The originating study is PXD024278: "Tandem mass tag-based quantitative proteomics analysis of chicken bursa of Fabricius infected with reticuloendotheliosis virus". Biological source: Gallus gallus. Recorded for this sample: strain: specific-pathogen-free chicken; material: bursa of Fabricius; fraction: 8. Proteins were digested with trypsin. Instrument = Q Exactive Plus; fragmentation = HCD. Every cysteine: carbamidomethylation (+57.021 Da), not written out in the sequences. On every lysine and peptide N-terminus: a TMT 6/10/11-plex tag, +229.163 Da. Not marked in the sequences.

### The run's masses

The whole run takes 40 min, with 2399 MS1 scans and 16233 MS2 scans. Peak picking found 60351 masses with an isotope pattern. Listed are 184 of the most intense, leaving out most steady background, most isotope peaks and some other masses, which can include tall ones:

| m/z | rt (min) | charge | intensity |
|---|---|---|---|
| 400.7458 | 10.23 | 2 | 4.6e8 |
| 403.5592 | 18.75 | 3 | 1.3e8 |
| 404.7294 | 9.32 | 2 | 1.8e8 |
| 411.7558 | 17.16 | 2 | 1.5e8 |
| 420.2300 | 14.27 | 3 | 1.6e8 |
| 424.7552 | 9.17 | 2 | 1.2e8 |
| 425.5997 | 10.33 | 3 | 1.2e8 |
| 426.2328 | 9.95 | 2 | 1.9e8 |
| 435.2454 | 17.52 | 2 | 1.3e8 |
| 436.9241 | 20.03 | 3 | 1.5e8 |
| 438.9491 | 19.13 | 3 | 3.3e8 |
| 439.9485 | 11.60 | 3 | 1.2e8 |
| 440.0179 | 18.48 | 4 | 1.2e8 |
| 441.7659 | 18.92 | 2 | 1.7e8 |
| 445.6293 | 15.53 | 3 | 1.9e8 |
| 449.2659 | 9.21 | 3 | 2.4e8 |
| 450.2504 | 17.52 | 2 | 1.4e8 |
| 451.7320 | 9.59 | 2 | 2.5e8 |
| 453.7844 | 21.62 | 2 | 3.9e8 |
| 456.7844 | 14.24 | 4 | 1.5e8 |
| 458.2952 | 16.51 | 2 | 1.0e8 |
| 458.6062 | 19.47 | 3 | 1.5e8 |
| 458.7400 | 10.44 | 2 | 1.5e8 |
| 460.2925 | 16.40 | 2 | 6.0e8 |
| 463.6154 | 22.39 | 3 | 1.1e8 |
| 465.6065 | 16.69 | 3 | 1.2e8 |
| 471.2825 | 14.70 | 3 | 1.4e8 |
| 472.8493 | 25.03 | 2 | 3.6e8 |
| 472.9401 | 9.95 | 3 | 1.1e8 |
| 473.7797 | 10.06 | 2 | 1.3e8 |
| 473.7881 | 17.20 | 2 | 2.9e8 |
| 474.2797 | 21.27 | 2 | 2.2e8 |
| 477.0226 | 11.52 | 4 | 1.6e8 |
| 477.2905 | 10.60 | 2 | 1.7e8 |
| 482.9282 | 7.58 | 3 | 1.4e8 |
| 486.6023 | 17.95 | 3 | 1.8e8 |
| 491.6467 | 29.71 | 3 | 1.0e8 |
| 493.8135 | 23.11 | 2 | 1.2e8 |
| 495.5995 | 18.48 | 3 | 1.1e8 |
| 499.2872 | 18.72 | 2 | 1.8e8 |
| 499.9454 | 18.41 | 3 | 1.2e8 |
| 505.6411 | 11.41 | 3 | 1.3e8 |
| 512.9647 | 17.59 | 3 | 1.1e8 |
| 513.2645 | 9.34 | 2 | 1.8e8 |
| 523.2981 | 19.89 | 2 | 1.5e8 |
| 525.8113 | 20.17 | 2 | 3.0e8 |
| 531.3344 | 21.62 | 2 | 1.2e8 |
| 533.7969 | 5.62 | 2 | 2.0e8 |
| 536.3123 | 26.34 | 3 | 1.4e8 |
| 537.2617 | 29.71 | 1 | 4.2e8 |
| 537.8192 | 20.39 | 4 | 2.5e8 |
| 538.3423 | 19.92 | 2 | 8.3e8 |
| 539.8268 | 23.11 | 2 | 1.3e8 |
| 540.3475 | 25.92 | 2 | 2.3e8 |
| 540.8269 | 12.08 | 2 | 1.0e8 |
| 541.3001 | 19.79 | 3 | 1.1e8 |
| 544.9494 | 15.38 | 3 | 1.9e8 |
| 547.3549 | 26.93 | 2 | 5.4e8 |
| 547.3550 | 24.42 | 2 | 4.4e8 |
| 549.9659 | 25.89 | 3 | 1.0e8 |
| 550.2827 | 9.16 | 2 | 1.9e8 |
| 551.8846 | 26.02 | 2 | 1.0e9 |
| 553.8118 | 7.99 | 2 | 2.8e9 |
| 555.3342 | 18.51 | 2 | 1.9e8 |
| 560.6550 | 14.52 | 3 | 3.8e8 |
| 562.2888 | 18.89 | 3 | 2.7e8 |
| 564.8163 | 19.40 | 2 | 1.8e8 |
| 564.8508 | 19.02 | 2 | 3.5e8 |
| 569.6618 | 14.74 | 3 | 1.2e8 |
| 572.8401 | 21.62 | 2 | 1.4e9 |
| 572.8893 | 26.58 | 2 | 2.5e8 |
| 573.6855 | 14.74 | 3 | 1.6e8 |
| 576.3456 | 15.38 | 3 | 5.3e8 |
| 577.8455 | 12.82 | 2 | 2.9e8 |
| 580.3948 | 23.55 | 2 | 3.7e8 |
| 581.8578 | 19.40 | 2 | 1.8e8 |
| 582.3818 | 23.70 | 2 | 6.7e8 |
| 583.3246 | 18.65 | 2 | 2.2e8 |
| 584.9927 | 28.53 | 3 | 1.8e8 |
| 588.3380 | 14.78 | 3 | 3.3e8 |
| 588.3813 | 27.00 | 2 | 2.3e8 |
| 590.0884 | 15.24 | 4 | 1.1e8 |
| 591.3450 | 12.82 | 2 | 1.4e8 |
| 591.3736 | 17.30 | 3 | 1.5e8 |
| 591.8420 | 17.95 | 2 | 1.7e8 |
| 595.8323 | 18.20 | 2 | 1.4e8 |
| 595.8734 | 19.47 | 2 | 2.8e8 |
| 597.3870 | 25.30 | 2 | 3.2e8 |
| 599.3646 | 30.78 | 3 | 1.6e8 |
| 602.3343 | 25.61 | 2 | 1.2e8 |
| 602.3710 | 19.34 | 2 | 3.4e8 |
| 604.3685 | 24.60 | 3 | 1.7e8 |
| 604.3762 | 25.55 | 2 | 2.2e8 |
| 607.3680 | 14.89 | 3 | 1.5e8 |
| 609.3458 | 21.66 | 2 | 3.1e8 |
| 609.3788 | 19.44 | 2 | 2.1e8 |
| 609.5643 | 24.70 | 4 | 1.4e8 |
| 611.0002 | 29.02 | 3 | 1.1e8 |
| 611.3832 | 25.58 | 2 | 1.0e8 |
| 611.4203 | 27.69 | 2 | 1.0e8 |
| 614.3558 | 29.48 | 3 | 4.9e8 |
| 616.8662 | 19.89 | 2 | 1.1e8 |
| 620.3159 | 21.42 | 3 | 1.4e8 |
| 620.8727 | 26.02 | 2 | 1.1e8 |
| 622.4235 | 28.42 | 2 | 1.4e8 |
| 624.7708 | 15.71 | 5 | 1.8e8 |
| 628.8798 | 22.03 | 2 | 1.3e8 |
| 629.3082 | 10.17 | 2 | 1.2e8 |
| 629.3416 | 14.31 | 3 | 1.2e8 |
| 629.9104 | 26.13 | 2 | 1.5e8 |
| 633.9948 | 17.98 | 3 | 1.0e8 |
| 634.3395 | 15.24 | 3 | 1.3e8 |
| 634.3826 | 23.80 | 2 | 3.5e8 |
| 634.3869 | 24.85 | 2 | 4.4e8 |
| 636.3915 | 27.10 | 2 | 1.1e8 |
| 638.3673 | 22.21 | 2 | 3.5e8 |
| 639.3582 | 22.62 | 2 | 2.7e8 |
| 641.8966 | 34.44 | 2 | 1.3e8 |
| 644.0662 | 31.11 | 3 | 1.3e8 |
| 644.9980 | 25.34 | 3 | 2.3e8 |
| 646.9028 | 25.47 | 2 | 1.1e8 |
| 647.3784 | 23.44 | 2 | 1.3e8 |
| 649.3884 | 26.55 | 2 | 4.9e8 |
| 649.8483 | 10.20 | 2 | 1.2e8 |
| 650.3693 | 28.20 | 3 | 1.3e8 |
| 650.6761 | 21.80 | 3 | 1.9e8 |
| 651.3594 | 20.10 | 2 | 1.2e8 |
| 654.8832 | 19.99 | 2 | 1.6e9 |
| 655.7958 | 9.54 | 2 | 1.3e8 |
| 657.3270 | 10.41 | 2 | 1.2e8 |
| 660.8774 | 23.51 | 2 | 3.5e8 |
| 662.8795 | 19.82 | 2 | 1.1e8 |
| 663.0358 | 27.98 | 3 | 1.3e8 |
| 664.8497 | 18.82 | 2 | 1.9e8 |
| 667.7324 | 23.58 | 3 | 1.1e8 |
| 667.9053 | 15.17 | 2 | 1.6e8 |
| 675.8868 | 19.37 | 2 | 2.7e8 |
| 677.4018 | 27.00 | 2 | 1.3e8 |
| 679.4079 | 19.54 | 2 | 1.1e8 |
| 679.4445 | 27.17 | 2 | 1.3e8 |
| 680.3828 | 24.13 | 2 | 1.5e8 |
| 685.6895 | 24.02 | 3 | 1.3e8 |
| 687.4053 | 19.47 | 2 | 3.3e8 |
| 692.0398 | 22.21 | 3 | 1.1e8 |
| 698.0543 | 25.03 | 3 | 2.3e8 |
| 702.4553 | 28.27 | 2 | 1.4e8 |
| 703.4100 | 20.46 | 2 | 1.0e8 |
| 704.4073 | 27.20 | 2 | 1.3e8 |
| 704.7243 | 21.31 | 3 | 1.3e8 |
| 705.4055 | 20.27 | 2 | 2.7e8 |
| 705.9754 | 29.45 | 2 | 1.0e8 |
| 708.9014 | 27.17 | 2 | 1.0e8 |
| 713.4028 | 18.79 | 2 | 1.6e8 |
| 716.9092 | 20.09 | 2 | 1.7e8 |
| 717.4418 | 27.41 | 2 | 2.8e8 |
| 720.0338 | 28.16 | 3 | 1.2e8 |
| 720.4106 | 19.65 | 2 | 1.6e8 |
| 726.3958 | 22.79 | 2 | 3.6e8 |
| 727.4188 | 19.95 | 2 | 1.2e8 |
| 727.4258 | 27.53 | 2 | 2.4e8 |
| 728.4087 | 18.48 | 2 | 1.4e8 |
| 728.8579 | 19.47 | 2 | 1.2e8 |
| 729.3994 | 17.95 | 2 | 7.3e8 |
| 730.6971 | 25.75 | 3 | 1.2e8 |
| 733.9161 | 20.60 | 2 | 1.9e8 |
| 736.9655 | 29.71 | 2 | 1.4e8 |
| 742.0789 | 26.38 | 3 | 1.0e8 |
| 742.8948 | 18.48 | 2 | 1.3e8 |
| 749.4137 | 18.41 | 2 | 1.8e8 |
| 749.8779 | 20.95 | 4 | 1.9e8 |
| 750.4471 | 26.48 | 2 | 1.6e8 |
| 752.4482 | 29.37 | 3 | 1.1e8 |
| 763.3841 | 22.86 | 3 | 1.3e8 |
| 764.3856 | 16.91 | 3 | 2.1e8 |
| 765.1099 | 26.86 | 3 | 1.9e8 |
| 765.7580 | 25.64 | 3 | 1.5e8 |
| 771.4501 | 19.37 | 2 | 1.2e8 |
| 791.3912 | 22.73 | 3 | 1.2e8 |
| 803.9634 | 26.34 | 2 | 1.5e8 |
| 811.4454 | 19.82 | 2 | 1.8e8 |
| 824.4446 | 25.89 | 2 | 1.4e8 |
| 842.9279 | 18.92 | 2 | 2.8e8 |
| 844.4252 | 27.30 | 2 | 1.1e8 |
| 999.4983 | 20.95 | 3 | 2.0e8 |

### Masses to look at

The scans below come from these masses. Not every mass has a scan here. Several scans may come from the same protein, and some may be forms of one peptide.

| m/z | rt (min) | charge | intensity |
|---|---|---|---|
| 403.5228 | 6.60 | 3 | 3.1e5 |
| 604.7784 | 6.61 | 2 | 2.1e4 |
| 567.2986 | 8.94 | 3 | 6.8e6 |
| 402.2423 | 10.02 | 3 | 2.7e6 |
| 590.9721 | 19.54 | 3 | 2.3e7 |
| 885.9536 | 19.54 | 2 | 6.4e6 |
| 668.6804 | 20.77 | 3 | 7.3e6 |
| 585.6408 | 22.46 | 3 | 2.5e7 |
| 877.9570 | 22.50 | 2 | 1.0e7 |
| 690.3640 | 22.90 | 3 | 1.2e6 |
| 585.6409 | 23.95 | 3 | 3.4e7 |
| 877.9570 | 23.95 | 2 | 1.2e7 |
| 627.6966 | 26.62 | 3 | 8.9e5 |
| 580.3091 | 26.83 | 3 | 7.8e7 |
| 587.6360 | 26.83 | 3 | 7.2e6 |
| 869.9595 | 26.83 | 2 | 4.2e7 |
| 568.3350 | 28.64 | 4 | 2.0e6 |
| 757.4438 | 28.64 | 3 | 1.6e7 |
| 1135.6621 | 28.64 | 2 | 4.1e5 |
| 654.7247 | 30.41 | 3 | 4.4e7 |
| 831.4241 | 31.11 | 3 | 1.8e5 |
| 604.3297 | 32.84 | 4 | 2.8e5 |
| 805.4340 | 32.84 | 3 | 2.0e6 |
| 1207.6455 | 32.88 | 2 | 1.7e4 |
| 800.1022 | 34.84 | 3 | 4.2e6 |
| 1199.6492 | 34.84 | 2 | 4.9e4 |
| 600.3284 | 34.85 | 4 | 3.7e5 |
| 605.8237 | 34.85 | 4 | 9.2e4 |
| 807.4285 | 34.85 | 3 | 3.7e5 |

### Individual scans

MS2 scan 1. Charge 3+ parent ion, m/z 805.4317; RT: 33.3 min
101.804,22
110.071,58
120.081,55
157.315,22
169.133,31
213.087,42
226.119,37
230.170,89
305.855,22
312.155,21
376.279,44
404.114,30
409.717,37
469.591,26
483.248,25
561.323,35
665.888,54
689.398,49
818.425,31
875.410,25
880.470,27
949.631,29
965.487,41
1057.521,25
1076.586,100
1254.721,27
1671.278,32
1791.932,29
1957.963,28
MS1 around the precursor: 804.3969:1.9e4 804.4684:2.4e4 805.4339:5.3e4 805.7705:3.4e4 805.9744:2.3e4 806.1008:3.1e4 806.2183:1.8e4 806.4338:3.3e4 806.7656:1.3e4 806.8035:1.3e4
What it could be:
* LAM[+15.9949]QEFM[+15.9949]ILPVGADNFK	fairly confident
Protein: a variant or close relative of Alpha-enolase (ENO1, P51913)
Fragment ions:
- Imm-F, 120.081
- intact tag, 230.170
- y1, 376.279
- b3, 561.323
- b5, 818.425
- y6, 880.470
- b6, 965.487
- y8, 1076.586

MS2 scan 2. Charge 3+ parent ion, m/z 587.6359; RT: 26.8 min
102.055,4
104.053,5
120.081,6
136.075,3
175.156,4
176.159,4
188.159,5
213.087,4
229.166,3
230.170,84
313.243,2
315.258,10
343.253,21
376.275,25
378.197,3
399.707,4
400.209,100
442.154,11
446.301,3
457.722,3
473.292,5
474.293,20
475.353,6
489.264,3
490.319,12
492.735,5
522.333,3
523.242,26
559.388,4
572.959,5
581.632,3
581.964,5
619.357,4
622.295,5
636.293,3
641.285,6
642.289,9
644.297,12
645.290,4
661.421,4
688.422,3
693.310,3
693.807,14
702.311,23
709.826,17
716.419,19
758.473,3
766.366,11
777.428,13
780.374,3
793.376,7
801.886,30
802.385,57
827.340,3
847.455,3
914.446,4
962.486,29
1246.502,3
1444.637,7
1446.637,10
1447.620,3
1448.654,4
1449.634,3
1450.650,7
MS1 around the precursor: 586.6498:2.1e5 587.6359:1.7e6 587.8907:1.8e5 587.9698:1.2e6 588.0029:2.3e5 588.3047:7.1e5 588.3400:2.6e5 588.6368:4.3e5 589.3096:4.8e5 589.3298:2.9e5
What it could be:
* LMLEMDGTENK + a sodium ion in place of a proton (+21.982 Da) (site open)	fairly confident
Protein: Alpha-enolase (ENO1, P51913) (or a close relative)
Fragment ions:
- Imm-E, 102.055
- Imm-M, 104.053
- intact tag, 230.170
- a1, 315.258
- b1, 343.253
- y1, 376.275
- a2, 446.301
- y6++, 457.722
- y2-NH3, 473.292
- b2, 474.293
- y2, 490.319
- y7++, 523.242
- a3, 559.388
- prec-H2O+++, 581.632
- prec-NH3+++, 581.964
- y3, 619.357
- a4, 688.422
- y10++, 709.826
- b4, 716.419
- y5, 777.428
- b5, 847.455

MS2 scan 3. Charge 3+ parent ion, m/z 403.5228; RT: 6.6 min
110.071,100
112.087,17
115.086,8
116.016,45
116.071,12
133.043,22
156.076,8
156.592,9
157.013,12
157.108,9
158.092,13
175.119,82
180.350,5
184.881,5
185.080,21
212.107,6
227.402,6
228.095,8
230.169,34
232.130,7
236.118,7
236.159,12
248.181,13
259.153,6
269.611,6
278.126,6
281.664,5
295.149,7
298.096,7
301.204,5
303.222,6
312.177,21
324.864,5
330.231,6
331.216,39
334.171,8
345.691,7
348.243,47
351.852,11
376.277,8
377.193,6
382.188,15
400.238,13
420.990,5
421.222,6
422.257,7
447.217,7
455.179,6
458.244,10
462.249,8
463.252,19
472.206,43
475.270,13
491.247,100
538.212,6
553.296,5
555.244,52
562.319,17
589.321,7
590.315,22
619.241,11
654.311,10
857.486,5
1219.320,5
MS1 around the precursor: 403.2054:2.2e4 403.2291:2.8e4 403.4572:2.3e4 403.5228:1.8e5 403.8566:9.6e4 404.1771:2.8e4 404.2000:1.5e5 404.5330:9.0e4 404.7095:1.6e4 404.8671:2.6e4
What it could be:
* TCVM[+15.9949]CHR	confident
Protein: Lipoma-preferred partner homolog (LPP, Q5F464)
Fragment ions:
- Imm-H, 110.071
- Imm-R-NH3, 112.087
- Imm-C(cam), 133.043
- y2++, 156.592
- y1-H2O, 157.108
- y1-NH3, 158.092
- y1, 175.119
- y3-NH3++, 228.095
- intact tag, 230.169
- y2-NH3, 295.149
- int(CH), 298.096
- a1, 303.222
- y2, 312.177
- b1, 331.216
- prec-CH4SO+++, 382.188
- y3-NH3, 455.179
- a2, 463.252
- y3, 472.206
- b2, 491.247
- y4-CH4SO, 555.244
- a3, 562.319
- b3, 590.315
- y4, 619.241
- y5-CH4SO, 654.311

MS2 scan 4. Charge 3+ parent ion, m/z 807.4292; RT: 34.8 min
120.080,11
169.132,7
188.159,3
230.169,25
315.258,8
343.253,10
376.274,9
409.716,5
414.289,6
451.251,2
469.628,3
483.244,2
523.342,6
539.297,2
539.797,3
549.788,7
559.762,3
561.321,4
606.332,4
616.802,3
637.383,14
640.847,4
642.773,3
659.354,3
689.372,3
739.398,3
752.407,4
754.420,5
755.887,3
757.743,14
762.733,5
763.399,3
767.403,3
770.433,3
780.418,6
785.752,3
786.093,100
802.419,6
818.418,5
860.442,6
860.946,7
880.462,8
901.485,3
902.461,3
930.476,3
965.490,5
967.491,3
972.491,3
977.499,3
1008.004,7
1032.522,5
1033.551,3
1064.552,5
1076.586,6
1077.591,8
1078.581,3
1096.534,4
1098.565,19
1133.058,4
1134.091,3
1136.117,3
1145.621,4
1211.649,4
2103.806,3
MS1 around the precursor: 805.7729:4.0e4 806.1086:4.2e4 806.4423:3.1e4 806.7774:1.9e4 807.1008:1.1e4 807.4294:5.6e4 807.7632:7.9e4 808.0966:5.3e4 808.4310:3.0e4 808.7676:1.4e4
Compared with scan 1, this peptide measures about 5.99 Da heavier. Recurring here: scan 1's b3, b5, b6 and y1.
What it could be:
* LAM[+15.9949]QEFMILPVGADNFK with a sodium ion in place of a proton (+21.982 Da) (unlocalised)	fairly confident
Protein: a variant or close relative of Alpha-enolase (ENO1, P51913)
Fragment ions:
- Imm-F, 120.080
- intact tag, 230.169
- a1, 315.258
- b1, 343.253
- y1, 376.274
- b2, 414.289
- y2, 523.342
- y8++, 549.788
- b3, 561.321
- y9++, 606.332
- y3, 637.383
- b4, 689.372
- b5-CH4SO, 754.420
- prec-CH4SO+++, 786.093
- b5, 818.418
- y6, 902.461
- y14++, 930.476
- b6, 965.490
- b7, 1096.534
- y8, 1098.565
- b8-CH4SO, 1145.621
- y9, 1211.649

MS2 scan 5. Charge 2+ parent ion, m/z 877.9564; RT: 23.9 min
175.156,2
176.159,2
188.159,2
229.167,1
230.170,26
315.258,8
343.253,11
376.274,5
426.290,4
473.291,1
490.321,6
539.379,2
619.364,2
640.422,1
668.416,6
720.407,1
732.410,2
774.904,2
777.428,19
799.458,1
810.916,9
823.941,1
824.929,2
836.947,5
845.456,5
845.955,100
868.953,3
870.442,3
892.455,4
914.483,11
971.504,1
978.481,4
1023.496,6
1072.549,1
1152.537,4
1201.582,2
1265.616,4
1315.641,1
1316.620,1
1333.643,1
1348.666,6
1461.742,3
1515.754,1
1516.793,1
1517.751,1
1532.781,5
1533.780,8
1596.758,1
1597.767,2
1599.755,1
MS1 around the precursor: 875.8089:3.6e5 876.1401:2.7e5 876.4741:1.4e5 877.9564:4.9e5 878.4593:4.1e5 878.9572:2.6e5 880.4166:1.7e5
Relative to scan 2, this peptide measures about 5.99 Da lighter. The peaks in common include that scan's b1, y1, y2, y3 and y5.
What it could be:
* LM[+15.9949]LEMDGTENK	confident
Protein: Alpha-enolase (ENO1, P51913) (or a close relative)
Fragment ions:
- intact tag, 230.170
- a1, 315.258
- b1, 343.253
- y1, 376.274
- b2-CH4SO, 426.290
- y2-NH3, 473.291
- y2, 490.321
- y3, 619.364
- b4-CH4SO, 668.416
- y4, 720.407
- b4, 732.410
- y5, 777.428
- b5-CH4SO, 799.458
- prec-CH4SO++, 845.955
- prec-H2O++, 868.953
- y6, 892.455
- b6-CH4SO, 914.483
- b7-CH4SO, 971.504
- b6, 978.481
- y7, 1023.496
- b8-CH4SO, 1072.549
- y8, 1152.537
- b10-CH4SO, 1315.641
- y10-CH4SO, 1348.666

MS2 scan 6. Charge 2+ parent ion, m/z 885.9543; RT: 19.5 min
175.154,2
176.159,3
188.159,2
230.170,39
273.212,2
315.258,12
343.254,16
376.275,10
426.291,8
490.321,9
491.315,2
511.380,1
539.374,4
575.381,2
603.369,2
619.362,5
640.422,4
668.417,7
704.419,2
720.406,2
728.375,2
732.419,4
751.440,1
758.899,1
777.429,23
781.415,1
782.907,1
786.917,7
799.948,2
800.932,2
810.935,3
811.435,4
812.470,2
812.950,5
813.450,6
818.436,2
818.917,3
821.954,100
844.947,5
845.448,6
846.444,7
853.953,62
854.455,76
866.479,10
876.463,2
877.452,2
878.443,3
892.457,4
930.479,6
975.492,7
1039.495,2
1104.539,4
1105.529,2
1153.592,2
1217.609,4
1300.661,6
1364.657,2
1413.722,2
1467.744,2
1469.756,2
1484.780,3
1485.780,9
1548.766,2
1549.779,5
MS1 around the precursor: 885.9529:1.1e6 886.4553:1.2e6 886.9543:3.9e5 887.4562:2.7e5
Relative to scan 5, this peptide measures about 16.00 Da heavier. Shared peaks include scan 5's b1, b4, y1, y2, y3, y4, y5 and y6. Moved by the same mass: that scan's y7 to 1039.495.
What it could be:
* LM[+15.9949]LEM[+15.9949]DGTENK	confident
Protein: Alpha-enolase (ENO1, P51913) (or a close relative)
Fragment ions:
- intact tag, 230.170
- a1, 315.258
- b1, 343.254
- y1, 376.275
- b2-CH4SO, 426.291
- y2, 490.321
- b3-CH4SO, 539.374
- a3, 575.381
- b3, 603.369
- y3, 619.362
- b4-CH4SO, 668.417
- a4, 704.419
- y4, 720.406
- b4, 732.419
- y5, 777.429
- prec-CH4SO++, 853.953
- prec-CH4SO++ isotope, 854.455
- prec-NH3++, 877.452
- y6, 892.457
- b6-CH4SO, 930.479
- y7-CH4SO, 975.492
- y7, 1039.495
- y8-CH4SO, 1104.539
- y10-CH4SO, 1364.657

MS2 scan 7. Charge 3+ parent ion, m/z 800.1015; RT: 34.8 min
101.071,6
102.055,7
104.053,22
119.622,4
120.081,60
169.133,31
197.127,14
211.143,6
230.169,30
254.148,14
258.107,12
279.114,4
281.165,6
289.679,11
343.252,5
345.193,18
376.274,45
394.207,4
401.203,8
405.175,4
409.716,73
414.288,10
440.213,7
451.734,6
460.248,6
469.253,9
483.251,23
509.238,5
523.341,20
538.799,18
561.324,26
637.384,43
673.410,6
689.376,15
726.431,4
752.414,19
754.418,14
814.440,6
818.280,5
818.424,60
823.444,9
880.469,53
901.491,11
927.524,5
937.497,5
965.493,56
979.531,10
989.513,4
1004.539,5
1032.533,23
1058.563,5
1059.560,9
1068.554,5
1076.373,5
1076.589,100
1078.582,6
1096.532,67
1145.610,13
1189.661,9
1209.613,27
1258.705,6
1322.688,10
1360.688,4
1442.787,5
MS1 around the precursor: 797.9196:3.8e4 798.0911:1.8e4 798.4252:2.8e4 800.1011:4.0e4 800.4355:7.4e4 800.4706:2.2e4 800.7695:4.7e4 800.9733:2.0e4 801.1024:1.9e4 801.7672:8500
Compared with scan 1, this peptide measures about 15.99 Da lighter. Shared peaks include scan 1's b3, b5, b6, y1, y6 and y8.
What it could be:
* LAM[+15.9949]QEFMILPVGADNFK	confident
Protein: a variant or close relative of Alpha-enolase (ENO1, P51913)
Fragment ions:
- Imm-Q, 101.071
- Imm-E, 102.055
- Imm-M, 104.053
- Imm-F, 120.081
- int(PV-CO), 169.133
- int(PV), 197.127
- int(LP), 211.143
- intact tag, 230.169
- int(PVG), 254.148
- int(QE), 258.107
- int(FM), 279.114
- b1, 343.252
- y1, 376.274
- int(QEF), 405.175
- b2, 414.288
- int(PVGAD), 440.213
- y2, 523.341
- y8++, 538.799
- b3, 561.324
- y3, 637.384
- b4, 689.376
- y4, 752.414
- b5, 818.424
- y5, 823.444
- y6, 880.469
- b6-CH4SO, 901.491
- a6, 937.497
- b6, 965.493
- y7, 979.531
- b7-CH4SO, 1032.533
- y8-NH3, 1059.560
- y8, 1076.589
- b7, 1096.532
- b8-CH4SO, 1145.610
- y9, 1189.661
- b8, 1209.613
- b9-CH4SO, 1258.705
- b9, 1322.688

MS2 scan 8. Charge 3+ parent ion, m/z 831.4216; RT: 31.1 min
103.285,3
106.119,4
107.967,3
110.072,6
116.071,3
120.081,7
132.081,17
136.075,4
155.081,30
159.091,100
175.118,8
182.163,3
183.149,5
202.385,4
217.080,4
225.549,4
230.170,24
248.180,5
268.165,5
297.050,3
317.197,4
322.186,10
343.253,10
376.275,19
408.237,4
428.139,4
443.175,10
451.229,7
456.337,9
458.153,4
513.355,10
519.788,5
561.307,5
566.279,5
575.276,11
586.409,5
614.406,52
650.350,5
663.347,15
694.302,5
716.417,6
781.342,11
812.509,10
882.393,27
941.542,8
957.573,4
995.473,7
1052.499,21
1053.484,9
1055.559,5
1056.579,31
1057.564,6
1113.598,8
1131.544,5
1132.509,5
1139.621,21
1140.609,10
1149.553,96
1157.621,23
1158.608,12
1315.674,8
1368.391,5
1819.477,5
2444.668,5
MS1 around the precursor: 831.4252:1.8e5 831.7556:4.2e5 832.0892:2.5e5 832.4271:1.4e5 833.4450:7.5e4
What it could be:
* LLGTPTEDTWPGITSNEEFR	confident
Protein: cyclin-dependent kinase (CDK18, A0A8V1A6P5)
Fragment ions:
- Imm-F, 120.081
- int(PG), 155.081
- Imm-W, 159.091
- y1, 175.118
- int(DT), 217.080
- intact tag, 230.170
- int(PGI), 268.165
- y2, 322.186
- b1, 343.253
- int(PTED), 443.175
- y3, 451.229
- b2, 456.337
- b3, 513.355
- y10-H2O++, 566.279
- y10++, 575.276
- a4, 586.409
- b4, 614.406
- y6, 781.342
- b6, 812.509
- y7, 882.393
- b7, 941.542
- y8, 995.473
- y9, 1052.499
- b8, 1056.579
- y10-H2O, 1131.544
- y10-NH3, 1132.509
- b9-H2O, 1139.621
- y10, 1149.553
- b9, 1157.621

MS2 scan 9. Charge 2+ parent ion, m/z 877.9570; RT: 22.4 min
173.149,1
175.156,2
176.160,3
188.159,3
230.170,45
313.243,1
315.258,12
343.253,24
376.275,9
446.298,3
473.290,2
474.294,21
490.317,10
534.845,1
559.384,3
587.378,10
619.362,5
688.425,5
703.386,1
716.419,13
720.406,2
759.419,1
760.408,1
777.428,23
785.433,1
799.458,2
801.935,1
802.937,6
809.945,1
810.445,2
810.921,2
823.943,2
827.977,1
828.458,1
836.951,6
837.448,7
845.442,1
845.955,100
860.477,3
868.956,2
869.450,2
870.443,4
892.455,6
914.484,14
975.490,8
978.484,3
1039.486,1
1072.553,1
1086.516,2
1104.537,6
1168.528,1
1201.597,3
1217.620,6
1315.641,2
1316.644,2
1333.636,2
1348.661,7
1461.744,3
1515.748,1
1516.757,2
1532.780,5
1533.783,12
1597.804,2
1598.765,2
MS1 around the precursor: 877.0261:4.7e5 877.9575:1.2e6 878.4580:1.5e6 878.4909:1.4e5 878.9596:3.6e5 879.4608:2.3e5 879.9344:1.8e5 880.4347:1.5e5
The same precursor as scan 5. A modification may sit on another residue here, which would move the fragments between the two sites. Shared peaks include scan 5's b1, b6, y1, y2, y3, y4, y5 and y6.
What it could be:
* LMLEM[+15.9949]DGTENK	confident
Protein: Alpha-enolase (ENO1, P51913) (or a close relative)
Fragment ions:
- intact tag, 230.170
- a1, 315.258
- b1, 343.253
- y1, 376.275
- a2, 446.298
- y2-NH3, 473.290
- b2, 474.294
- y2, 490.317
- a3, 559.384
- b3, 587.378
- y3, 619.362
- a4, 688.425
- y4-NH3, 703.386
- b4, 716.419
- y4, 720.406
- y5-H2O, 759.419
- y5-NH3, 760.408
- y5, 777.428
- b5-CH4SO, 799.458
- b5-H2O, 845.442
- prec-CH4SO++, 845.955
- prec-H2O++, 868.956
- prec-H2O++ isotope, 869.450
- y6, 892.455
- b6-CH4SO, 914.484
- y7-CH4SO, 975.490
- b6, 978.484
- y7, 1039.486
- b8-CH4SO, 1072.553
- y8-CH4SO, 1104.537
- y8, 1168.528
- b9-CH4SO, 1201.597
- y9-CH4SO, 1217.620
- b10-CH4SO, 1315.641
- b10-CH4SO isotope, 1316.644
- y10-CH4SO, 1348.661

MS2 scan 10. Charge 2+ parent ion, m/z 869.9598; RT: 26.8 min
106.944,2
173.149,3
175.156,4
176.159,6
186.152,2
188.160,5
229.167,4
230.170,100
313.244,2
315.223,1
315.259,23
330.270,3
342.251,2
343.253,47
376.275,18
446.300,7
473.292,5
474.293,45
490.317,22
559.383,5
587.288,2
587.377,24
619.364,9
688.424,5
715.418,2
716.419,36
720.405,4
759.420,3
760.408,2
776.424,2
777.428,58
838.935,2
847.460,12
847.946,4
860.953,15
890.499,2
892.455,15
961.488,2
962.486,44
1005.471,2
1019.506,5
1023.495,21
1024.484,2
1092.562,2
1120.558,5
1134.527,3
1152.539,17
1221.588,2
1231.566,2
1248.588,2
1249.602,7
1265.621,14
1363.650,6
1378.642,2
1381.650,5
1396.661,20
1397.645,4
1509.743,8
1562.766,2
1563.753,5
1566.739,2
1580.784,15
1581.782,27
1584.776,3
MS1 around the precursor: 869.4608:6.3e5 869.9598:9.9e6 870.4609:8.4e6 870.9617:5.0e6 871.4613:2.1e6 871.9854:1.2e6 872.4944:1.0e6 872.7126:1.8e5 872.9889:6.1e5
Against scan 5, the neutral mass is about 15.99 Da lighter. Shared peaks include scan 5's y1, y2, y3, y4, y5, y6, y7 and y8. Moved by the same mass: scan 5's b4 to 716.419, b6 to 962.486.
What it could be:
* LMLEMDGTENK	confident
Protein: Alpha-enolase (ENO1, P51913) (or a close relative)
Fragment ions:
- intact tag, 230.170
- a1, 315.259
- b1, 343.253
- y1, 376.275
- a2, 446.300
- y2-NH3, 473.292
- b2, 474.293
- y2, 490.317
- a3, 559.383
- b3, 587.377
- y3, 619.364
- a4, 688.424
- b4, 716.419
- y4, 720.405
- y5-H2O, 759.420
- y5-NH3, 760.408
- y5, 777.428
- b5, 847.460
- prec-H2O++, 860.953
- y6, 892.455
- b6, 962.486
- b7, 1019.506
- y7, 1023.495
- a8, 1092.562
- b8, 1120.558
- y8-H2O, 1134.527
- y8, 1152.539
- y9-NH3, 1248.588
- b9, 1249.602
- y9, 1265.621
- b10, 1363.650
- y10-H2O, 1378.642
- y10, 1396.661

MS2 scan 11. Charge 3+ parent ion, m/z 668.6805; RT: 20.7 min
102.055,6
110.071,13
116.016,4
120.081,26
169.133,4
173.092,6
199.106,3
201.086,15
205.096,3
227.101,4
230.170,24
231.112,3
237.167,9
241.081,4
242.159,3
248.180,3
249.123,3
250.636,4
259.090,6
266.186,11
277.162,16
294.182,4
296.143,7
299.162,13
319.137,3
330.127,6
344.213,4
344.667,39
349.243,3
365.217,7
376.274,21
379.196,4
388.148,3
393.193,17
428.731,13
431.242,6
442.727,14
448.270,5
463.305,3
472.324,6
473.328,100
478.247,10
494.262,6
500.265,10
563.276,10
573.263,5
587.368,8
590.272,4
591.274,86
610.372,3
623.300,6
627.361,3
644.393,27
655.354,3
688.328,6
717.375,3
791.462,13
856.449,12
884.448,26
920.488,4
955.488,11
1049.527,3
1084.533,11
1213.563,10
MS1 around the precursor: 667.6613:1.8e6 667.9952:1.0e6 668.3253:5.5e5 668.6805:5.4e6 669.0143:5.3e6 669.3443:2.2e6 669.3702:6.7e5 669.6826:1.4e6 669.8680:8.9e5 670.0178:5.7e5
What it could be:
* NSCPPVAEEFGNPK	confident
Protein: Glutathione peroxidase (GPX3, A0A8V0YPP2)
Fragment ions:
- Imm-E, 102.055
- Imm-F, 120.081
- int(AE-CO), 173.092
- int(AE), 201.086
- int(FG), 205.096
- intact tag, 230.170
- y2++, 237.167
- int(EE-H2O), 241.081
- int(EE), 259.090
- int(PPV), 294.182
- int(FGN), 319.137
- int(AEE), 330.127
- b1, 344.213
- int(PPVA), 365.217
- y1, 376.274
- b2, 431.242
- y2, 473.328
- int(PPVAE), 494.262
- a3, 563.276
- b3-H2O, 573.263
- y3, 587.368
- b3, 591.274
- int(PPVAEE), 623.300
- y4-NH3, 627.361
- y4, 644.393
- b4, 688.328
- y5, 791.462
- a6, 856.449
- b6, 884.448
- y6, 920.488
- b7, 955.488
- y7, 1049.527
- b8, 1084.533
- b9, 1213.563

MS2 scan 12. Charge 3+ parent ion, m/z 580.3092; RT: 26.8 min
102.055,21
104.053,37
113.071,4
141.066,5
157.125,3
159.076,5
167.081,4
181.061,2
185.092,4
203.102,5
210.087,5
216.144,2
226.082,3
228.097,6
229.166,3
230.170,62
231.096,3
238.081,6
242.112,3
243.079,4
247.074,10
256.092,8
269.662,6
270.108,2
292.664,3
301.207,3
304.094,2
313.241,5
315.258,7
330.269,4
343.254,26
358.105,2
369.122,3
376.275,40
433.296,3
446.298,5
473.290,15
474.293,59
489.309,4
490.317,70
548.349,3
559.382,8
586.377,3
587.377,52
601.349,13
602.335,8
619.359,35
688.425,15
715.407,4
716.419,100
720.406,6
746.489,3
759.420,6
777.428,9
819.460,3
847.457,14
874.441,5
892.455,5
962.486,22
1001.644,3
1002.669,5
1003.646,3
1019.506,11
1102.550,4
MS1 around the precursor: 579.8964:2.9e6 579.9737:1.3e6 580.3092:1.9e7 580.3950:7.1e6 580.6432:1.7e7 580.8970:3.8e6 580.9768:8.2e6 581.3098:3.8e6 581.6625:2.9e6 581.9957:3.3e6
Same neutral mass as scan 10, in a different charge state and at about the same time. Shared peaks include that scan's b6, b7, y1, y2, y3, y4, y5 and y6.
What it could be:
* LMLEMDGTENK	confident
Protein: Alpha-enolase (ENO1, P51913) (or a close relative)
Fragment ions:
- Imm-E, 102.055
- Imm-M, 104.053
- int(GT-H2O), 141.066
- int(GT), 159.076
- int(TE-CO), 203.102
- intact tag, 230.170
- int(TE), 231.096
- int(MD), 247.074
- int(MDG), 304.094
- a1, 315.258
- b1, 343.254
- y1, 376.275
- a2, 446.298
- y2-NH3, 473.290
- b2, 474.293
- y2, 490.317
- a3, 559.382
- b3, 587.377
- y3-H2O, 601.349
- y3-NH3, 602.335
- y3, 619.359
- a4, 688.425
- b4, 716.419
- y4, 720.406
- y5-H2O, 759.420
- y5, 777.428
- a5, 819.460
- b5, 847.457
- y6-H2O, 874.441
- y6, 892.455
- b6, 962.486
- b7, 1019.506
- b8-H2O, 1102.550

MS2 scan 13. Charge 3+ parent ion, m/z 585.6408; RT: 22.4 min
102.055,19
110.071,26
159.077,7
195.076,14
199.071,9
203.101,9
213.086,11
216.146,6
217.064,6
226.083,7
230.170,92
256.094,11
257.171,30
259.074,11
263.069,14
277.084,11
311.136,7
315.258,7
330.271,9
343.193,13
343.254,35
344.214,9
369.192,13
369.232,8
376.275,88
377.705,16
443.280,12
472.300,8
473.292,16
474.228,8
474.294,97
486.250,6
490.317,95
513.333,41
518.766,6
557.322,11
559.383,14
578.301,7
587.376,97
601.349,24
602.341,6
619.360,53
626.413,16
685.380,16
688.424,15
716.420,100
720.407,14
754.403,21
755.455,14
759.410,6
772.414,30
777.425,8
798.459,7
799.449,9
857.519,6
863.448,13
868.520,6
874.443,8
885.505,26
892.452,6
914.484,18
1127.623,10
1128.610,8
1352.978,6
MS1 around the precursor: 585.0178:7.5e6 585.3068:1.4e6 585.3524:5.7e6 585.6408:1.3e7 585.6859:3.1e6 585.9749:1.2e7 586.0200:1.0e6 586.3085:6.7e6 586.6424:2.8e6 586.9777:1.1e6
Same neutral mass as scan 9, at another charge and at about the same time. Shared peaks include that scan's b3, b4, y1, y2, y3, y4, y5 and y6.
What it could be:
* LMLEM[+15.9949]DGTENK	confident
Protein: Alpha-enolase (ENO1, P51913) (or a close relative)
Fragment ions:
- Imm-E, 102.055
- int(GT), 159.077
- intact tag, 230.170
- int(EM[+15.9949]-H2O), 259.074
- int(M[+15.9949]D), 263.069
- int(EM[+15.9949]), 277.084
- a1, 315.258
- b1, 343.254
- y1, 376.275
- y2-NH3, 473.292
- b2, 474.294
- y2, 490.317
- a3, 559.383
- b3, 587.376
- y3-H2O, 601.349
- y3, 619.360
- a4, 688.424
- b4, 716.420
- y4, 720.407
- y5, 777.425
- b5, 863.448
- y6-H2O, 874.443
- y6, 892.452
- b6-CH4SO, 914.484

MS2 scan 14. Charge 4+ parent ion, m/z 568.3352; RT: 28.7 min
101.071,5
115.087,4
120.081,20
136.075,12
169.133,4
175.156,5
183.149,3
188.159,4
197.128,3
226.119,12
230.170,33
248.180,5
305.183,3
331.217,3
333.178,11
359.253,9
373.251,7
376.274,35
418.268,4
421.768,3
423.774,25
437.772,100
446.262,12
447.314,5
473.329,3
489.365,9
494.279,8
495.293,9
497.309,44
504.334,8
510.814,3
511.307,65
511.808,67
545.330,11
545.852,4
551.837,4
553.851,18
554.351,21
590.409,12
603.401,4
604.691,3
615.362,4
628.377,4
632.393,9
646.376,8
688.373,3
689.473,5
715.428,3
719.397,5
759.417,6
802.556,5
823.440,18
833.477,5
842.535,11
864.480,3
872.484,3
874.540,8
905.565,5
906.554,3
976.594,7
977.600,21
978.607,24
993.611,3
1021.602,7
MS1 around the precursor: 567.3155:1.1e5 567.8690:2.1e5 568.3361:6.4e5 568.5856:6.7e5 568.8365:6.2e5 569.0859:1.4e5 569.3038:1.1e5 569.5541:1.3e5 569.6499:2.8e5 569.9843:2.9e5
What it could be:
* TYITDPVLAPQPLQQK	fairly confident
Protein: Lipoma-preferred partner homolog (LPP, Q5F464)
Fragment ions:
- Imm-Q, 101.071
- Imm-Y, 136.075
- intact tag, 230.170
- b1, 331.217
- y1-NH3, 359.253
- y1, 376.274
- y5++, 421.768
- b2, 494.279
- y2, 504.334
- y3-NH3, 615.362
- y3, 632.393
- b5, 823.440
- y5, 842.535

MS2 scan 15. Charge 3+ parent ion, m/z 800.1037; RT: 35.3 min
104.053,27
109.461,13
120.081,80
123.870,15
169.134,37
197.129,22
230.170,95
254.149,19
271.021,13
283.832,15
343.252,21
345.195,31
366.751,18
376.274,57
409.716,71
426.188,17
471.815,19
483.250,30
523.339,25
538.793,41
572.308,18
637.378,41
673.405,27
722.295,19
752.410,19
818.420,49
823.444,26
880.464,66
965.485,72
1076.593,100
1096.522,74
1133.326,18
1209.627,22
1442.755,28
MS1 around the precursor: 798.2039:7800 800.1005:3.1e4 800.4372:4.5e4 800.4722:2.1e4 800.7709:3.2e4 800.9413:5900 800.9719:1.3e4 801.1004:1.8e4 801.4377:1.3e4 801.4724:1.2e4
Same precursor as scan 7. Shared peaks include that scan's y1, y2, y3, y4, y5, y6, y8 and y8++.
What it could be:
* LAM[+15.9949]QEFMILPVGADNFK	confident
Protein: a variant or close relative of Alpha-enolase (ENO1, P51913)
Fragment ions:
- Imm-M, 104.053
- Imm-F, 120.081
- intact tag, 230.170
- int(PVG), 254.149
- b1, 343.252
- y1, 376.274
- y2, 523.339
- y8++, 538.793
- y3, 637.378
- y4, 752.410
- b5, 818.420
- y5, 823.444
- y6, 880.464
- b6, 965.485
- y8, 1076.593
- b7, 1096.522
- b8, 1209.627

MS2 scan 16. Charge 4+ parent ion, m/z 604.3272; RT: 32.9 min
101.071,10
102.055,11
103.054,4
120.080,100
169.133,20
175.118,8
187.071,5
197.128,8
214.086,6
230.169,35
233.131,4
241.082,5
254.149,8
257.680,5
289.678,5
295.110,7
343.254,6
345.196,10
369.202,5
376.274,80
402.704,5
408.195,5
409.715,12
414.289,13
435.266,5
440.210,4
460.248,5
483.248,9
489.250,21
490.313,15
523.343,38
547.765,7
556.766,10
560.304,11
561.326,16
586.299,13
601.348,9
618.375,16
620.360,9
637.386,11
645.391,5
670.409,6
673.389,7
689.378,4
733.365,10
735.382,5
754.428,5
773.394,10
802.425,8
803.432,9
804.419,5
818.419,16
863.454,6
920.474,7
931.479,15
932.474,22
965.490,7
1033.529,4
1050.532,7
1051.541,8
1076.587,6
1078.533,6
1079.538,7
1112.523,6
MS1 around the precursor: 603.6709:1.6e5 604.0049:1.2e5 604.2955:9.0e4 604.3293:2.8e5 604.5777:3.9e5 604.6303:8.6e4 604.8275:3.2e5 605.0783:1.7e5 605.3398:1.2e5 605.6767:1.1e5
The same neutral mass as scan 1, in a different charge state and at about the same time. Shared peaks include scan 1's b3, b5, b6, y1 and y8.
What it could be:
* LAM[+15.9949]QEFM[+15.9949]ILPVGADNFK	confident
Protein: a variant or close relative of Alpha-enolase (ENO1, P51913)
Fragment ions:
- Imm-Q, 101.071
- Imm-E, 102.055
- Imm-F, 120.080
- int(PV-CO), 169.133
- int(AD), 187.071
- int(PV), 197.128
- intact tag, 230.169
- int(PVG), 254.149
- int(FM[+15.9949]), 295.110
- b1, 343.254
- y1, 376.274
- int(FM[+15.9949]I), 408.195
- b2, 414.289
- int(PVGAD), 440.210
- y2, 523.343
- b3, 561.326
- y3-NH3, 620.360
- y3, 637.386
- b4, 689.378
- y4-NH3, 735.382
- b5-CH4SO, 754.428
- b5, 818.419
- y13++, 863.454
- b6, 965.490
- y8, 1076.587
- b7, 1112.523

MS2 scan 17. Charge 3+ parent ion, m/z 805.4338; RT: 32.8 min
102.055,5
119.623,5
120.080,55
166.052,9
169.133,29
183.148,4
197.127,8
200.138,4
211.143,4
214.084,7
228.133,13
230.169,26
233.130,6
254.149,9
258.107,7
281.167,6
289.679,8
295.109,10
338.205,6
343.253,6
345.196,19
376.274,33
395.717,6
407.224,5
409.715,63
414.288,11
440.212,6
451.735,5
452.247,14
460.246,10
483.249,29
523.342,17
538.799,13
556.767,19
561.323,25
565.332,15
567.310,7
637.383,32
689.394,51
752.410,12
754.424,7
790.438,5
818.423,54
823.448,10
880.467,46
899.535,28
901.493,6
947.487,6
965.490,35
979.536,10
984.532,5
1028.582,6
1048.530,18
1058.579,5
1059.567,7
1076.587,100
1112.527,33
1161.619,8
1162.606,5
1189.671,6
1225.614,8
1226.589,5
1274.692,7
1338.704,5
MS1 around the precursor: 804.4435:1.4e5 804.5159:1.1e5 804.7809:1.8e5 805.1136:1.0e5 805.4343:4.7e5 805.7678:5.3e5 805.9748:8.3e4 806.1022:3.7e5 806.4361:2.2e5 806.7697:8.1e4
Same neutral mass as scan 16, in a different charge state and at about the same time. Shared peaks include that scan's b3, b5, b6, b7, y1, y2, y3 and y8.
What it could be:
* LAM[+15.9949]QEFM[+15.9949]ILPVGADNFK	confident
Protein: a variant or close relative of Alpha-enolase (ENO1, P51913)
Fragment ions:
- Imm-E, 102.055
- Imm-F, 120.080
- int(PV-CO), 169.133
- int(LP-CO), 183.148
- int(PV), 197.127
- int(LP), 211.143
- int(VGA), 228.133
- intact tag, 230.169
- int(PVG), 254.149
- int(QE), 258.107
- int(FM[+15.9949]), 295.109
- b1, 343.253
- y1, 376.274
- b2, 414.288
- int(PVGAD), 440.212
- y2, 523.342
- y8++, 538.799
- b3, 561.323
- y3, 637.383
- y4, 752.410
- b5-CH4SO, 754.424
- b5, 818.423
- y5, 823.448
- y6, 880.467
- b6-CH4SO, 901.493
- b6-H2O, 947.487
- b6, 965.490
- y7, 979.536
- b7-CH4SO, 1048.530
- y8-H2O, 1058.579
- y8-NH3, 1059.567
- y8, 1076.587
- b7, 1112.527
- b8-CH4SO, 1161.619
- y9, 1189.671
- b8, 1225.614
- b9-CH4SO, 1274.692
- b9, 1338.704

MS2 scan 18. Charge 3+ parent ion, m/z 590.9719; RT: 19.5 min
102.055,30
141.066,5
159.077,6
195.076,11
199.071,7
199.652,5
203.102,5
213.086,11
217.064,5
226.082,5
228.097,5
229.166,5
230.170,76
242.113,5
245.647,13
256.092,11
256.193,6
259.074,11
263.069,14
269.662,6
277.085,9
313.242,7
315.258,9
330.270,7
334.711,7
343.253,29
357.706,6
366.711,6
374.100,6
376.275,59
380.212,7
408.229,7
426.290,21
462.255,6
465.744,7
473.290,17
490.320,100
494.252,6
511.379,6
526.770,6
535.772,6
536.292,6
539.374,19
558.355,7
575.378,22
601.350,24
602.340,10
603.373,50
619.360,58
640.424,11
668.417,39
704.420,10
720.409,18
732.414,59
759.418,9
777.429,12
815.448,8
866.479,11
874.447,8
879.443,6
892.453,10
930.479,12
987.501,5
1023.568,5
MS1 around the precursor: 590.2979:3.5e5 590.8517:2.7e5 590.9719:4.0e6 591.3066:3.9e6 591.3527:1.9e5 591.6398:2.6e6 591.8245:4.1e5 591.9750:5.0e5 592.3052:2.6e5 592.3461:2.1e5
The same neutral mass as scan 6, at another charge and at about the same time. The peaks in common include scan 6's b3, b4, y1, y2, y3, y4, y5 and y6.
What it could be:
* LM[+15.9949]LEM[+15.9949]DGTENK	confident
Protein: Alpha-enolase (ENO1, P51913) (or a close relative)
Fragment ions:
- Imm-E, 102.055
- int(GT-H2O), 141.066
- int(GT), 159.077
- intact tag, 230.170
- int(EM[+15.9949]-H2O), 259.074
- int(M[+15.9949]D), 263.069
- int(EM[+15.9949]), 277.085
- a1, 315.258
- b1, 343.253
- y1, 376.275
- y5-H2O++, 380.212
- b2-CH4SO, 426.290
- y2-NH3, 473.290
- y2, 490.320
- b3-CH4SO, 539.374
- a3, 575.378
- y3-H2O, 601.350
- y3-NH3, 602.340
- b3, 603.373
- y3, 619.360
- b4-CH4SO, 668.417
- a4, 704.420
- y4, 720.409
- b4, 732.414
- y5-H2O, 759.418
- y5, 777.429
- b5-CH4SO, 815.448
- y6-H2O, 874.447
- b5, 879.443
- y6, 892.453
- b6-CH4SO, 930.479
- b7-CH4SO, 987.501

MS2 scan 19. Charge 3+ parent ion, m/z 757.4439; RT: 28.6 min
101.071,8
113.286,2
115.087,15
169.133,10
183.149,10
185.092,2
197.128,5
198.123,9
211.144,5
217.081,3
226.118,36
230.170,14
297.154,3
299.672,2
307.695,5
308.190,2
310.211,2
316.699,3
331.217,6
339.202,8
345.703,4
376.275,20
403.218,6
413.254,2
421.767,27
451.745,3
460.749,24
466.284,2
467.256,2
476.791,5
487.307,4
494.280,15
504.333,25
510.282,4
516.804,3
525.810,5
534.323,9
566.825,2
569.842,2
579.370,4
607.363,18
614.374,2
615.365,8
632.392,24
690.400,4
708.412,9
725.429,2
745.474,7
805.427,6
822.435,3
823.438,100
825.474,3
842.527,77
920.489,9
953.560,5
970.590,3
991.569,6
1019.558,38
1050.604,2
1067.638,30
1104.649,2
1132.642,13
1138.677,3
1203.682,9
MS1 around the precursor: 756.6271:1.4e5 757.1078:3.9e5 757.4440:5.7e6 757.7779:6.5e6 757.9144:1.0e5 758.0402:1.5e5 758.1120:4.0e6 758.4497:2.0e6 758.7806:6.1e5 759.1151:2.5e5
The same neutral mass as scan 14, in a different charge state and at about the same time. Shared peaks include scan 14's b1, b2, b5, y1, y2, y3, y5 and y5++.
What it could be:
* TYITDPVLAPQPLQQK	confident
Protein: Lipoma-preferred partner homolog (LPP, Q5F464)
Fragment ions:
- Imm-Q, 101.071
- int(PV-CO), 169.133
- int(PL-CO), 183.149
- int(PV), 197.128
- int(PQ-CO), 198.123
- int(PL), 211.144
- int(TD), 217.081
- int(PQ), 226.118
- intact tag, 230.170
- int(APQ), 297.154
- int(PVL), 310.211
- y3++, 316.699
- b1, 331.217
- int(QPL), 339.202
- y1, 376.275
- y5-NH3++, 413.254
- y5++, 421.767
- a2, 466.284
- y2-NH3, 487.307
- b2, 494.280
- y2, 504.333
- y7-NH3++, 525.810
- y7++, 534.323
- y8++, 569.842
- a3, 579.370
- b3, 607.363
- y3-NH3, 615.365
- y3, 632.392
- b4-H2O, 690.400
- b4, 708.412
- y4, 745.474
- b5-H2O, 805.427
- b5, 823.438
- y5, 842.527
- b6, 920.489
- y6-NH3, 953.560
- y6, 970.590
- a7, 991.569
- b7, 1019.558
- y7-NH3, 1050.604
- y7, 1067.638
- a8, 1104.649
- b8, 1132.642
- y8, 1138.677
- b9, 1203.682

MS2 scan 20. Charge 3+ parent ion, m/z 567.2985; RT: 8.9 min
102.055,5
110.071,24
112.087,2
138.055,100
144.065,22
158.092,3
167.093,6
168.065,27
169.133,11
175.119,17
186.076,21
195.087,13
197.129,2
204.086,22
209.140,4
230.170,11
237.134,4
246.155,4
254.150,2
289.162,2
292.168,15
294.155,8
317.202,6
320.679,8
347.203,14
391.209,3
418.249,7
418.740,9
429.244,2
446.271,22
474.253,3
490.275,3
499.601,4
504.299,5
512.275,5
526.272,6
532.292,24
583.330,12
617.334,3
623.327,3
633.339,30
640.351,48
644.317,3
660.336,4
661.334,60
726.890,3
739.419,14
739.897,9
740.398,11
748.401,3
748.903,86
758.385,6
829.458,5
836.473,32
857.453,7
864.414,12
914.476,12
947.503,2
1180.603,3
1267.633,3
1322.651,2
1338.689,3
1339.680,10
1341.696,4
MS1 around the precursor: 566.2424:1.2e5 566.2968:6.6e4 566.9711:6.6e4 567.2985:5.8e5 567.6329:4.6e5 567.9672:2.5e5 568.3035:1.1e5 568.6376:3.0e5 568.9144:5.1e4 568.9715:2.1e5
What it could be:
* STNEPVGHVTAR with O-linked sugar of composition HexNAc1 (+203.079 Da); the site is not settled	fairly confident
Protein: Lipoma-preferred partner homolog (LPP, Q5F464)
Fragment ions:
- Imm-E, 102.055
- Imm-H, 110.071
- Imm-R-NH3, 112.087
- oxonium HexNAc fragment, 138.055
- oxonium HexNAc fragment, 144.065
- y1-NH3, 158.092
- int(GH-CO), 167.093
- oxonium HexNAc-2H2O, 168.065
- int(PV-CO), 169.133
- y1, 175.119
- oxonium HexNAc-H2O, 186.076
- int(GH), 195.087
- int(PV), 197.129
- oxonium HexNAc, 204.086
- int(HV-CO), 209.140
- intact tag, 230.170
- int(HV), 237.134
- y2, 246.155
- int(PVG), 254.150
- y5++, 292.168
- int(VGH), 294.155
- b1, 317.202
- y6++, 320.679
- y3, 347.203
- int(PVGH), 391.209
- b2, 418.249
- y8++, 418.740
- y4-NH3, 429.244
- y4, 446.271
- y9-H2O++, 474.253
- int(PVGHV), 490.275
- Y0+++, 499.601
- a3, 504.299
- b8++, 526.272
- b3, 532.292
- y5, 583.330
- y6-NH3, 623.327
- a4, 633.339
- y6, 640.351
- b4, 661.334
- y7, 739.419
- Y0++, 748.903
- b5, 758.385
- a6, 829.458
- y8, 836.473
- b6, 857.453
- b7, 914.476
- y9-H2O, 947.503
- y11, 1180.603

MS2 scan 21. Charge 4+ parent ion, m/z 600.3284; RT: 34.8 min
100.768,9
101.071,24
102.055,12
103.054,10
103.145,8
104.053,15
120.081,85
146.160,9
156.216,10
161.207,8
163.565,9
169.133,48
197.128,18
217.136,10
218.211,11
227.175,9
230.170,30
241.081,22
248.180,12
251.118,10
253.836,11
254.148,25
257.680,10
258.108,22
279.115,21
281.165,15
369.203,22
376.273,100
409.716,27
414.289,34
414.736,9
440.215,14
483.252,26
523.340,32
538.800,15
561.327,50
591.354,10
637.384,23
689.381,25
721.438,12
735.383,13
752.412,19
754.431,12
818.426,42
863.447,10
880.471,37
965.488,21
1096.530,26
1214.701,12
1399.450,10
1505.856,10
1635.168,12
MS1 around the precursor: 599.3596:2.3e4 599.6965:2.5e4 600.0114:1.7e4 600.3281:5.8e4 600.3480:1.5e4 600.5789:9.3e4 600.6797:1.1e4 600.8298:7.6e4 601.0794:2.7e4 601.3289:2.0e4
The same neutral mass as scan 7, in a different charge state and at about the same time. Shared peaks include scan 7's b6, b7, y1, y2, y3, y4, y6 and y8++.
What it could be:
* LAM[+15.9949]QEFMILPVGADNFK	confident
Protein: a variant or close relative of Alpha-enolase (ENO1, P51913)
Fragment ions:
- Imm-Q, 101.071
- Imm-E, 102.055
- Imm-M, 104.053
- Imm-F, 120.081
- int(PV-CO), 169.133
- int(PV), 197.128
- int(IL), 227.175
- intact tag, 230.170
- int(FM-CO), 251.118
- int(PVG), 254.148
- int(QE), 258.108
- int(FM), 279.115
- y1, 376.273
- b2, 414.289
- int(PVGAD), 440.215
- y2, 523.340
- y8++, 538.800
- b3, 561.327
- y3, 637.384
- b4, 689.381
- y4-NH3, 735.383
- y4, 752.412
- b5-CH4SO, 754.431
- b5, 818.426
- y6-NH3, 863.447
- y6, 880.471
- b6, 965.488
- b7, 1096.530

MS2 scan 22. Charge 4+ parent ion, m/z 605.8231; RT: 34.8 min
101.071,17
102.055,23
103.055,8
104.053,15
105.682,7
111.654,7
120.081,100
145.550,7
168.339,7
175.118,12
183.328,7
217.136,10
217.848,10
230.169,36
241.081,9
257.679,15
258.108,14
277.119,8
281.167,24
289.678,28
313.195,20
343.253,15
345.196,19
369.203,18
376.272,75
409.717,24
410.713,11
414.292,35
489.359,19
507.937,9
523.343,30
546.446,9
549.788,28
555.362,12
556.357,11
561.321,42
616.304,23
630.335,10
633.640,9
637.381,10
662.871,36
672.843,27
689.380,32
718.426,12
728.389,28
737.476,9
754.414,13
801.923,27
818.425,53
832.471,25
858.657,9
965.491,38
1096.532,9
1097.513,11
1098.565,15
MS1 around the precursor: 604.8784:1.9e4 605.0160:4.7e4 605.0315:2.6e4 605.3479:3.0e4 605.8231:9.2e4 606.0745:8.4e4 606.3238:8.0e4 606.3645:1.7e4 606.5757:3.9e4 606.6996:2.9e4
The same neutral mass as scan 4, in a different charge state and at about the same time. Recurring here: that scan's b5, b6, b7, y1, y2, y3, y8 and y8++.
What it could be:
* LAM[+15.9949]QEFMILPVGADNFK, carrying a sodium ion in place of a proton (+21.982 Da) at an undetermined site	fairly confident
Protein: a variant or close relative of Alpha-enolase (ENO1, P51913)
Fragment ions:
- Imm-Q, 101.071
- Imm-E, 102.055
- Imm-M, 104.053
- Imm-F, 120.081
- intact tag, 230.169
- int(QE), 258.108
- int(EF), 277.119
- b1, 343.253
- y1, 376.272
- b2, 414.292
- y2, 523.343
- y8++, 549.788
- b3, 561.321
- y3, 637.381
- y10++, 662.871
- b4, 689.380
- y11++, 728.389
- y12++, 801.923
- b5, 818.425
- b6, 965.491
- b7, 1096.532
- y8, 1098.565

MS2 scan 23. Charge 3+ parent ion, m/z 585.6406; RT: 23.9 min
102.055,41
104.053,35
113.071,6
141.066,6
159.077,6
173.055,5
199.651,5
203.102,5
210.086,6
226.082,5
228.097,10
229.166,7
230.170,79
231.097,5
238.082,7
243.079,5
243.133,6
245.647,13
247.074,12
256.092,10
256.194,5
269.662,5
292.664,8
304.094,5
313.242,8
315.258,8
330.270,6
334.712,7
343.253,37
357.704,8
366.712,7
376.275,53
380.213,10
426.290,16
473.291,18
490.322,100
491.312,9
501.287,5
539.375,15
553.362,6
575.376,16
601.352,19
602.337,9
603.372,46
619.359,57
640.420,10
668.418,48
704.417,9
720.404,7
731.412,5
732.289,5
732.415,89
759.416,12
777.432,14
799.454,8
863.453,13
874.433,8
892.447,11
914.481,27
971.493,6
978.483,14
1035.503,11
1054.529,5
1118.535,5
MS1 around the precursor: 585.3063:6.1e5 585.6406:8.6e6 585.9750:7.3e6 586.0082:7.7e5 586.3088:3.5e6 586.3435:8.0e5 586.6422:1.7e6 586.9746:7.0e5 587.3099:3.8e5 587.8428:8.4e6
The same neutral mass as scan 9, in a different charge state. A modification may sit on another residue here, which would move the fragments between the two sites. Shared peaks include scan 9's b1, b6, y1, y2, y3, y4, y5 and y6.
What it could be:
* LM[+15.9949]LEMDGTENK	confident
Protein: Alpha-enolase (ENO1, P51913) (or a close relative)
Fragment ions:
- Imm-E, 102.055
- Imm-M, 104.053
- int(GT-H2O), 141.066
- int(GT), 159.077
- int(DG), 173.055
- int(TE-CO), 203.102
- intact tag, 230.170
- int(TE), 231.097
- int(LE), 243.133
- int(MD), 247.074
- int(MDG), 304.094
- a1, 315.258
- b1, 343.253
- y1, 376.275
- y5-H2O++, 380.213
- b2-CH4SO, 426.290
- y2-NH3, 473.291
- y2, 490.322
- b3-CH4SO, 539.375
- a3, 575.376
- y3-H2O, 601.352
- y3-NH3, 602.337
- b3, 603.372
- y3, 619.359
- b4-CH4SO, 668.418
- a4, 704.417
- y4, 720.404
- b4, 732.415
- y5-H2O, 759.416
- y5, 777.432
- b5-CH4SO, 799.454
- b5, 863.453
- y6, 892.447
- b6-CH4SO, 914.481
- b6, 978.483
- b7, 1035.503
- b8-H2O, 1118.535

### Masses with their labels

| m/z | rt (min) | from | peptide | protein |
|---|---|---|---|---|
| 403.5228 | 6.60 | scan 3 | TCVM[+15.9949]CHR | LPP |
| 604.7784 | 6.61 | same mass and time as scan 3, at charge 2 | TCVM[+15.9949]CHR | LPP |
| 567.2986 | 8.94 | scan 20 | STNEPVGHVTAR and O-linked sugar of composition HexNAc1 (+203.079 Da), position not fixed by the fragments | LPP |
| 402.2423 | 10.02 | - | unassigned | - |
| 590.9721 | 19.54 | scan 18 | LM[+15.9949]LEM[+15.9949]DGTENK | ENO1 (or a close relative) |
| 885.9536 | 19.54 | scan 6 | LM[+15.9949]LEM[+15.9949]DGTENK | ENO1 (or a close relative) |
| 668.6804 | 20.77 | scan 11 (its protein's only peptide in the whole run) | NSCPPVAEEFGNPK | GPX3 (rests on one peptide) |
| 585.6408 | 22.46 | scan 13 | LMLEM[+15.9949]DGTENK | ENO1 (or a close relative) |
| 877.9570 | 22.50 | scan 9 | LMLEM[+15.9949]DGTENK | ENO1 (or a close relative) |
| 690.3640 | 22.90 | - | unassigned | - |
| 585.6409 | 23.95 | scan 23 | LM[+15.9949]LEMDGTENK | ENO1 (or a close relative) |
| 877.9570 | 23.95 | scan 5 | LM[+15.9949]LEMDGTENK | ENO1 (or a close relative) |
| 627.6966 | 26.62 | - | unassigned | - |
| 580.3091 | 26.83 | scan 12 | LMLEMDGTENK | ENO1 (or a close relative) |
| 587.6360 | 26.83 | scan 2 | LMLEMDGTENK with a sodium ion in place of a proton (+21.982 Da) (unlocalised) | ENO1 (or a close relative) |
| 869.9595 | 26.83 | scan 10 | LMLEMDGTENK | ENO1 (or a close relative) |
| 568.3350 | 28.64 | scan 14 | TYITDPVLAPQPLQQK | LPP |
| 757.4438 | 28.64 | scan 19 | TYITDPVLAPQPLQQK | LPP |
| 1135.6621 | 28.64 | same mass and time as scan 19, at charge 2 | TYITDPVLAPQPLQQK | LPP |
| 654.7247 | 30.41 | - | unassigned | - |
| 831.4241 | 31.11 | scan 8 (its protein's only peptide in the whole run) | LLGTPTEDTWPGITSNEEFR | CDK18 (rests on one peptide) |
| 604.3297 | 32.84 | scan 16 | LAM[+15.9949]QEFM[+15.9949]ILPVGADNFK | a variant or close relative of ENO1 |
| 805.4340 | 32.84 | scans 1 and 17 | LAM[+15.9949]QEFM[+15.9949]ILPVGADNFK | a variant or close relative of ENO1 |
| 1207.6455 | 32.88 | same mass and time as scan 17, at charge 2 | LAM[+15.9949]QEFM[+15.9949]ILPVGADNFK | a variant or close relative of ENO1 |
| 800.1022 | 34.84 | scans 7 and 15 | LAM[+15.9949]QEFMILPVGADNFK | a variant or close relative of ENO1 |
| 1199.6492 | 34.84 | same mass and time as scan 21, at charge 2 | LAM[+15.9949]QEFMILPVGADNFK | a variant or close relative of ENO1 |
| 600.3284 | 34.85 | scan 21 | LAM[+15.9949]QEFMILPVGADNFK | a variant or close relative of ENO1 |
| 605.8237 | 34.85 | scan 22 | LAM[+15.9949]QEFMILPVGADNFK with a sodium ion in place of a proton (+21.982 Da); the site is not settled | a variant or close relative of ENO1 |
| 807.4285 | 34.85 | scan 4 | LAM[+15.9949]QEFMILPVGADNFK and a sodium ion in place of a proton (+21.982 Da), position not fixed by the fragments | a variant or close relative of ENO1 |

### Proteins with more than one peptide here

- Scans 1, 2, 4, 5, 6, 7, 9, 10, 12, 13, 15, 16, 17, 18, 21, 22 and 23: 2 peptides of Alpha-enolase (ENO1, P51913) or of its close relatives.
- Scans 3, 14, 19 and 20: 3 peptides of Lipoma-preferred partner homolog (LPP, Q5F464). These scans cover residues 11-22, 349-364 and 493-499 of its 604 residues.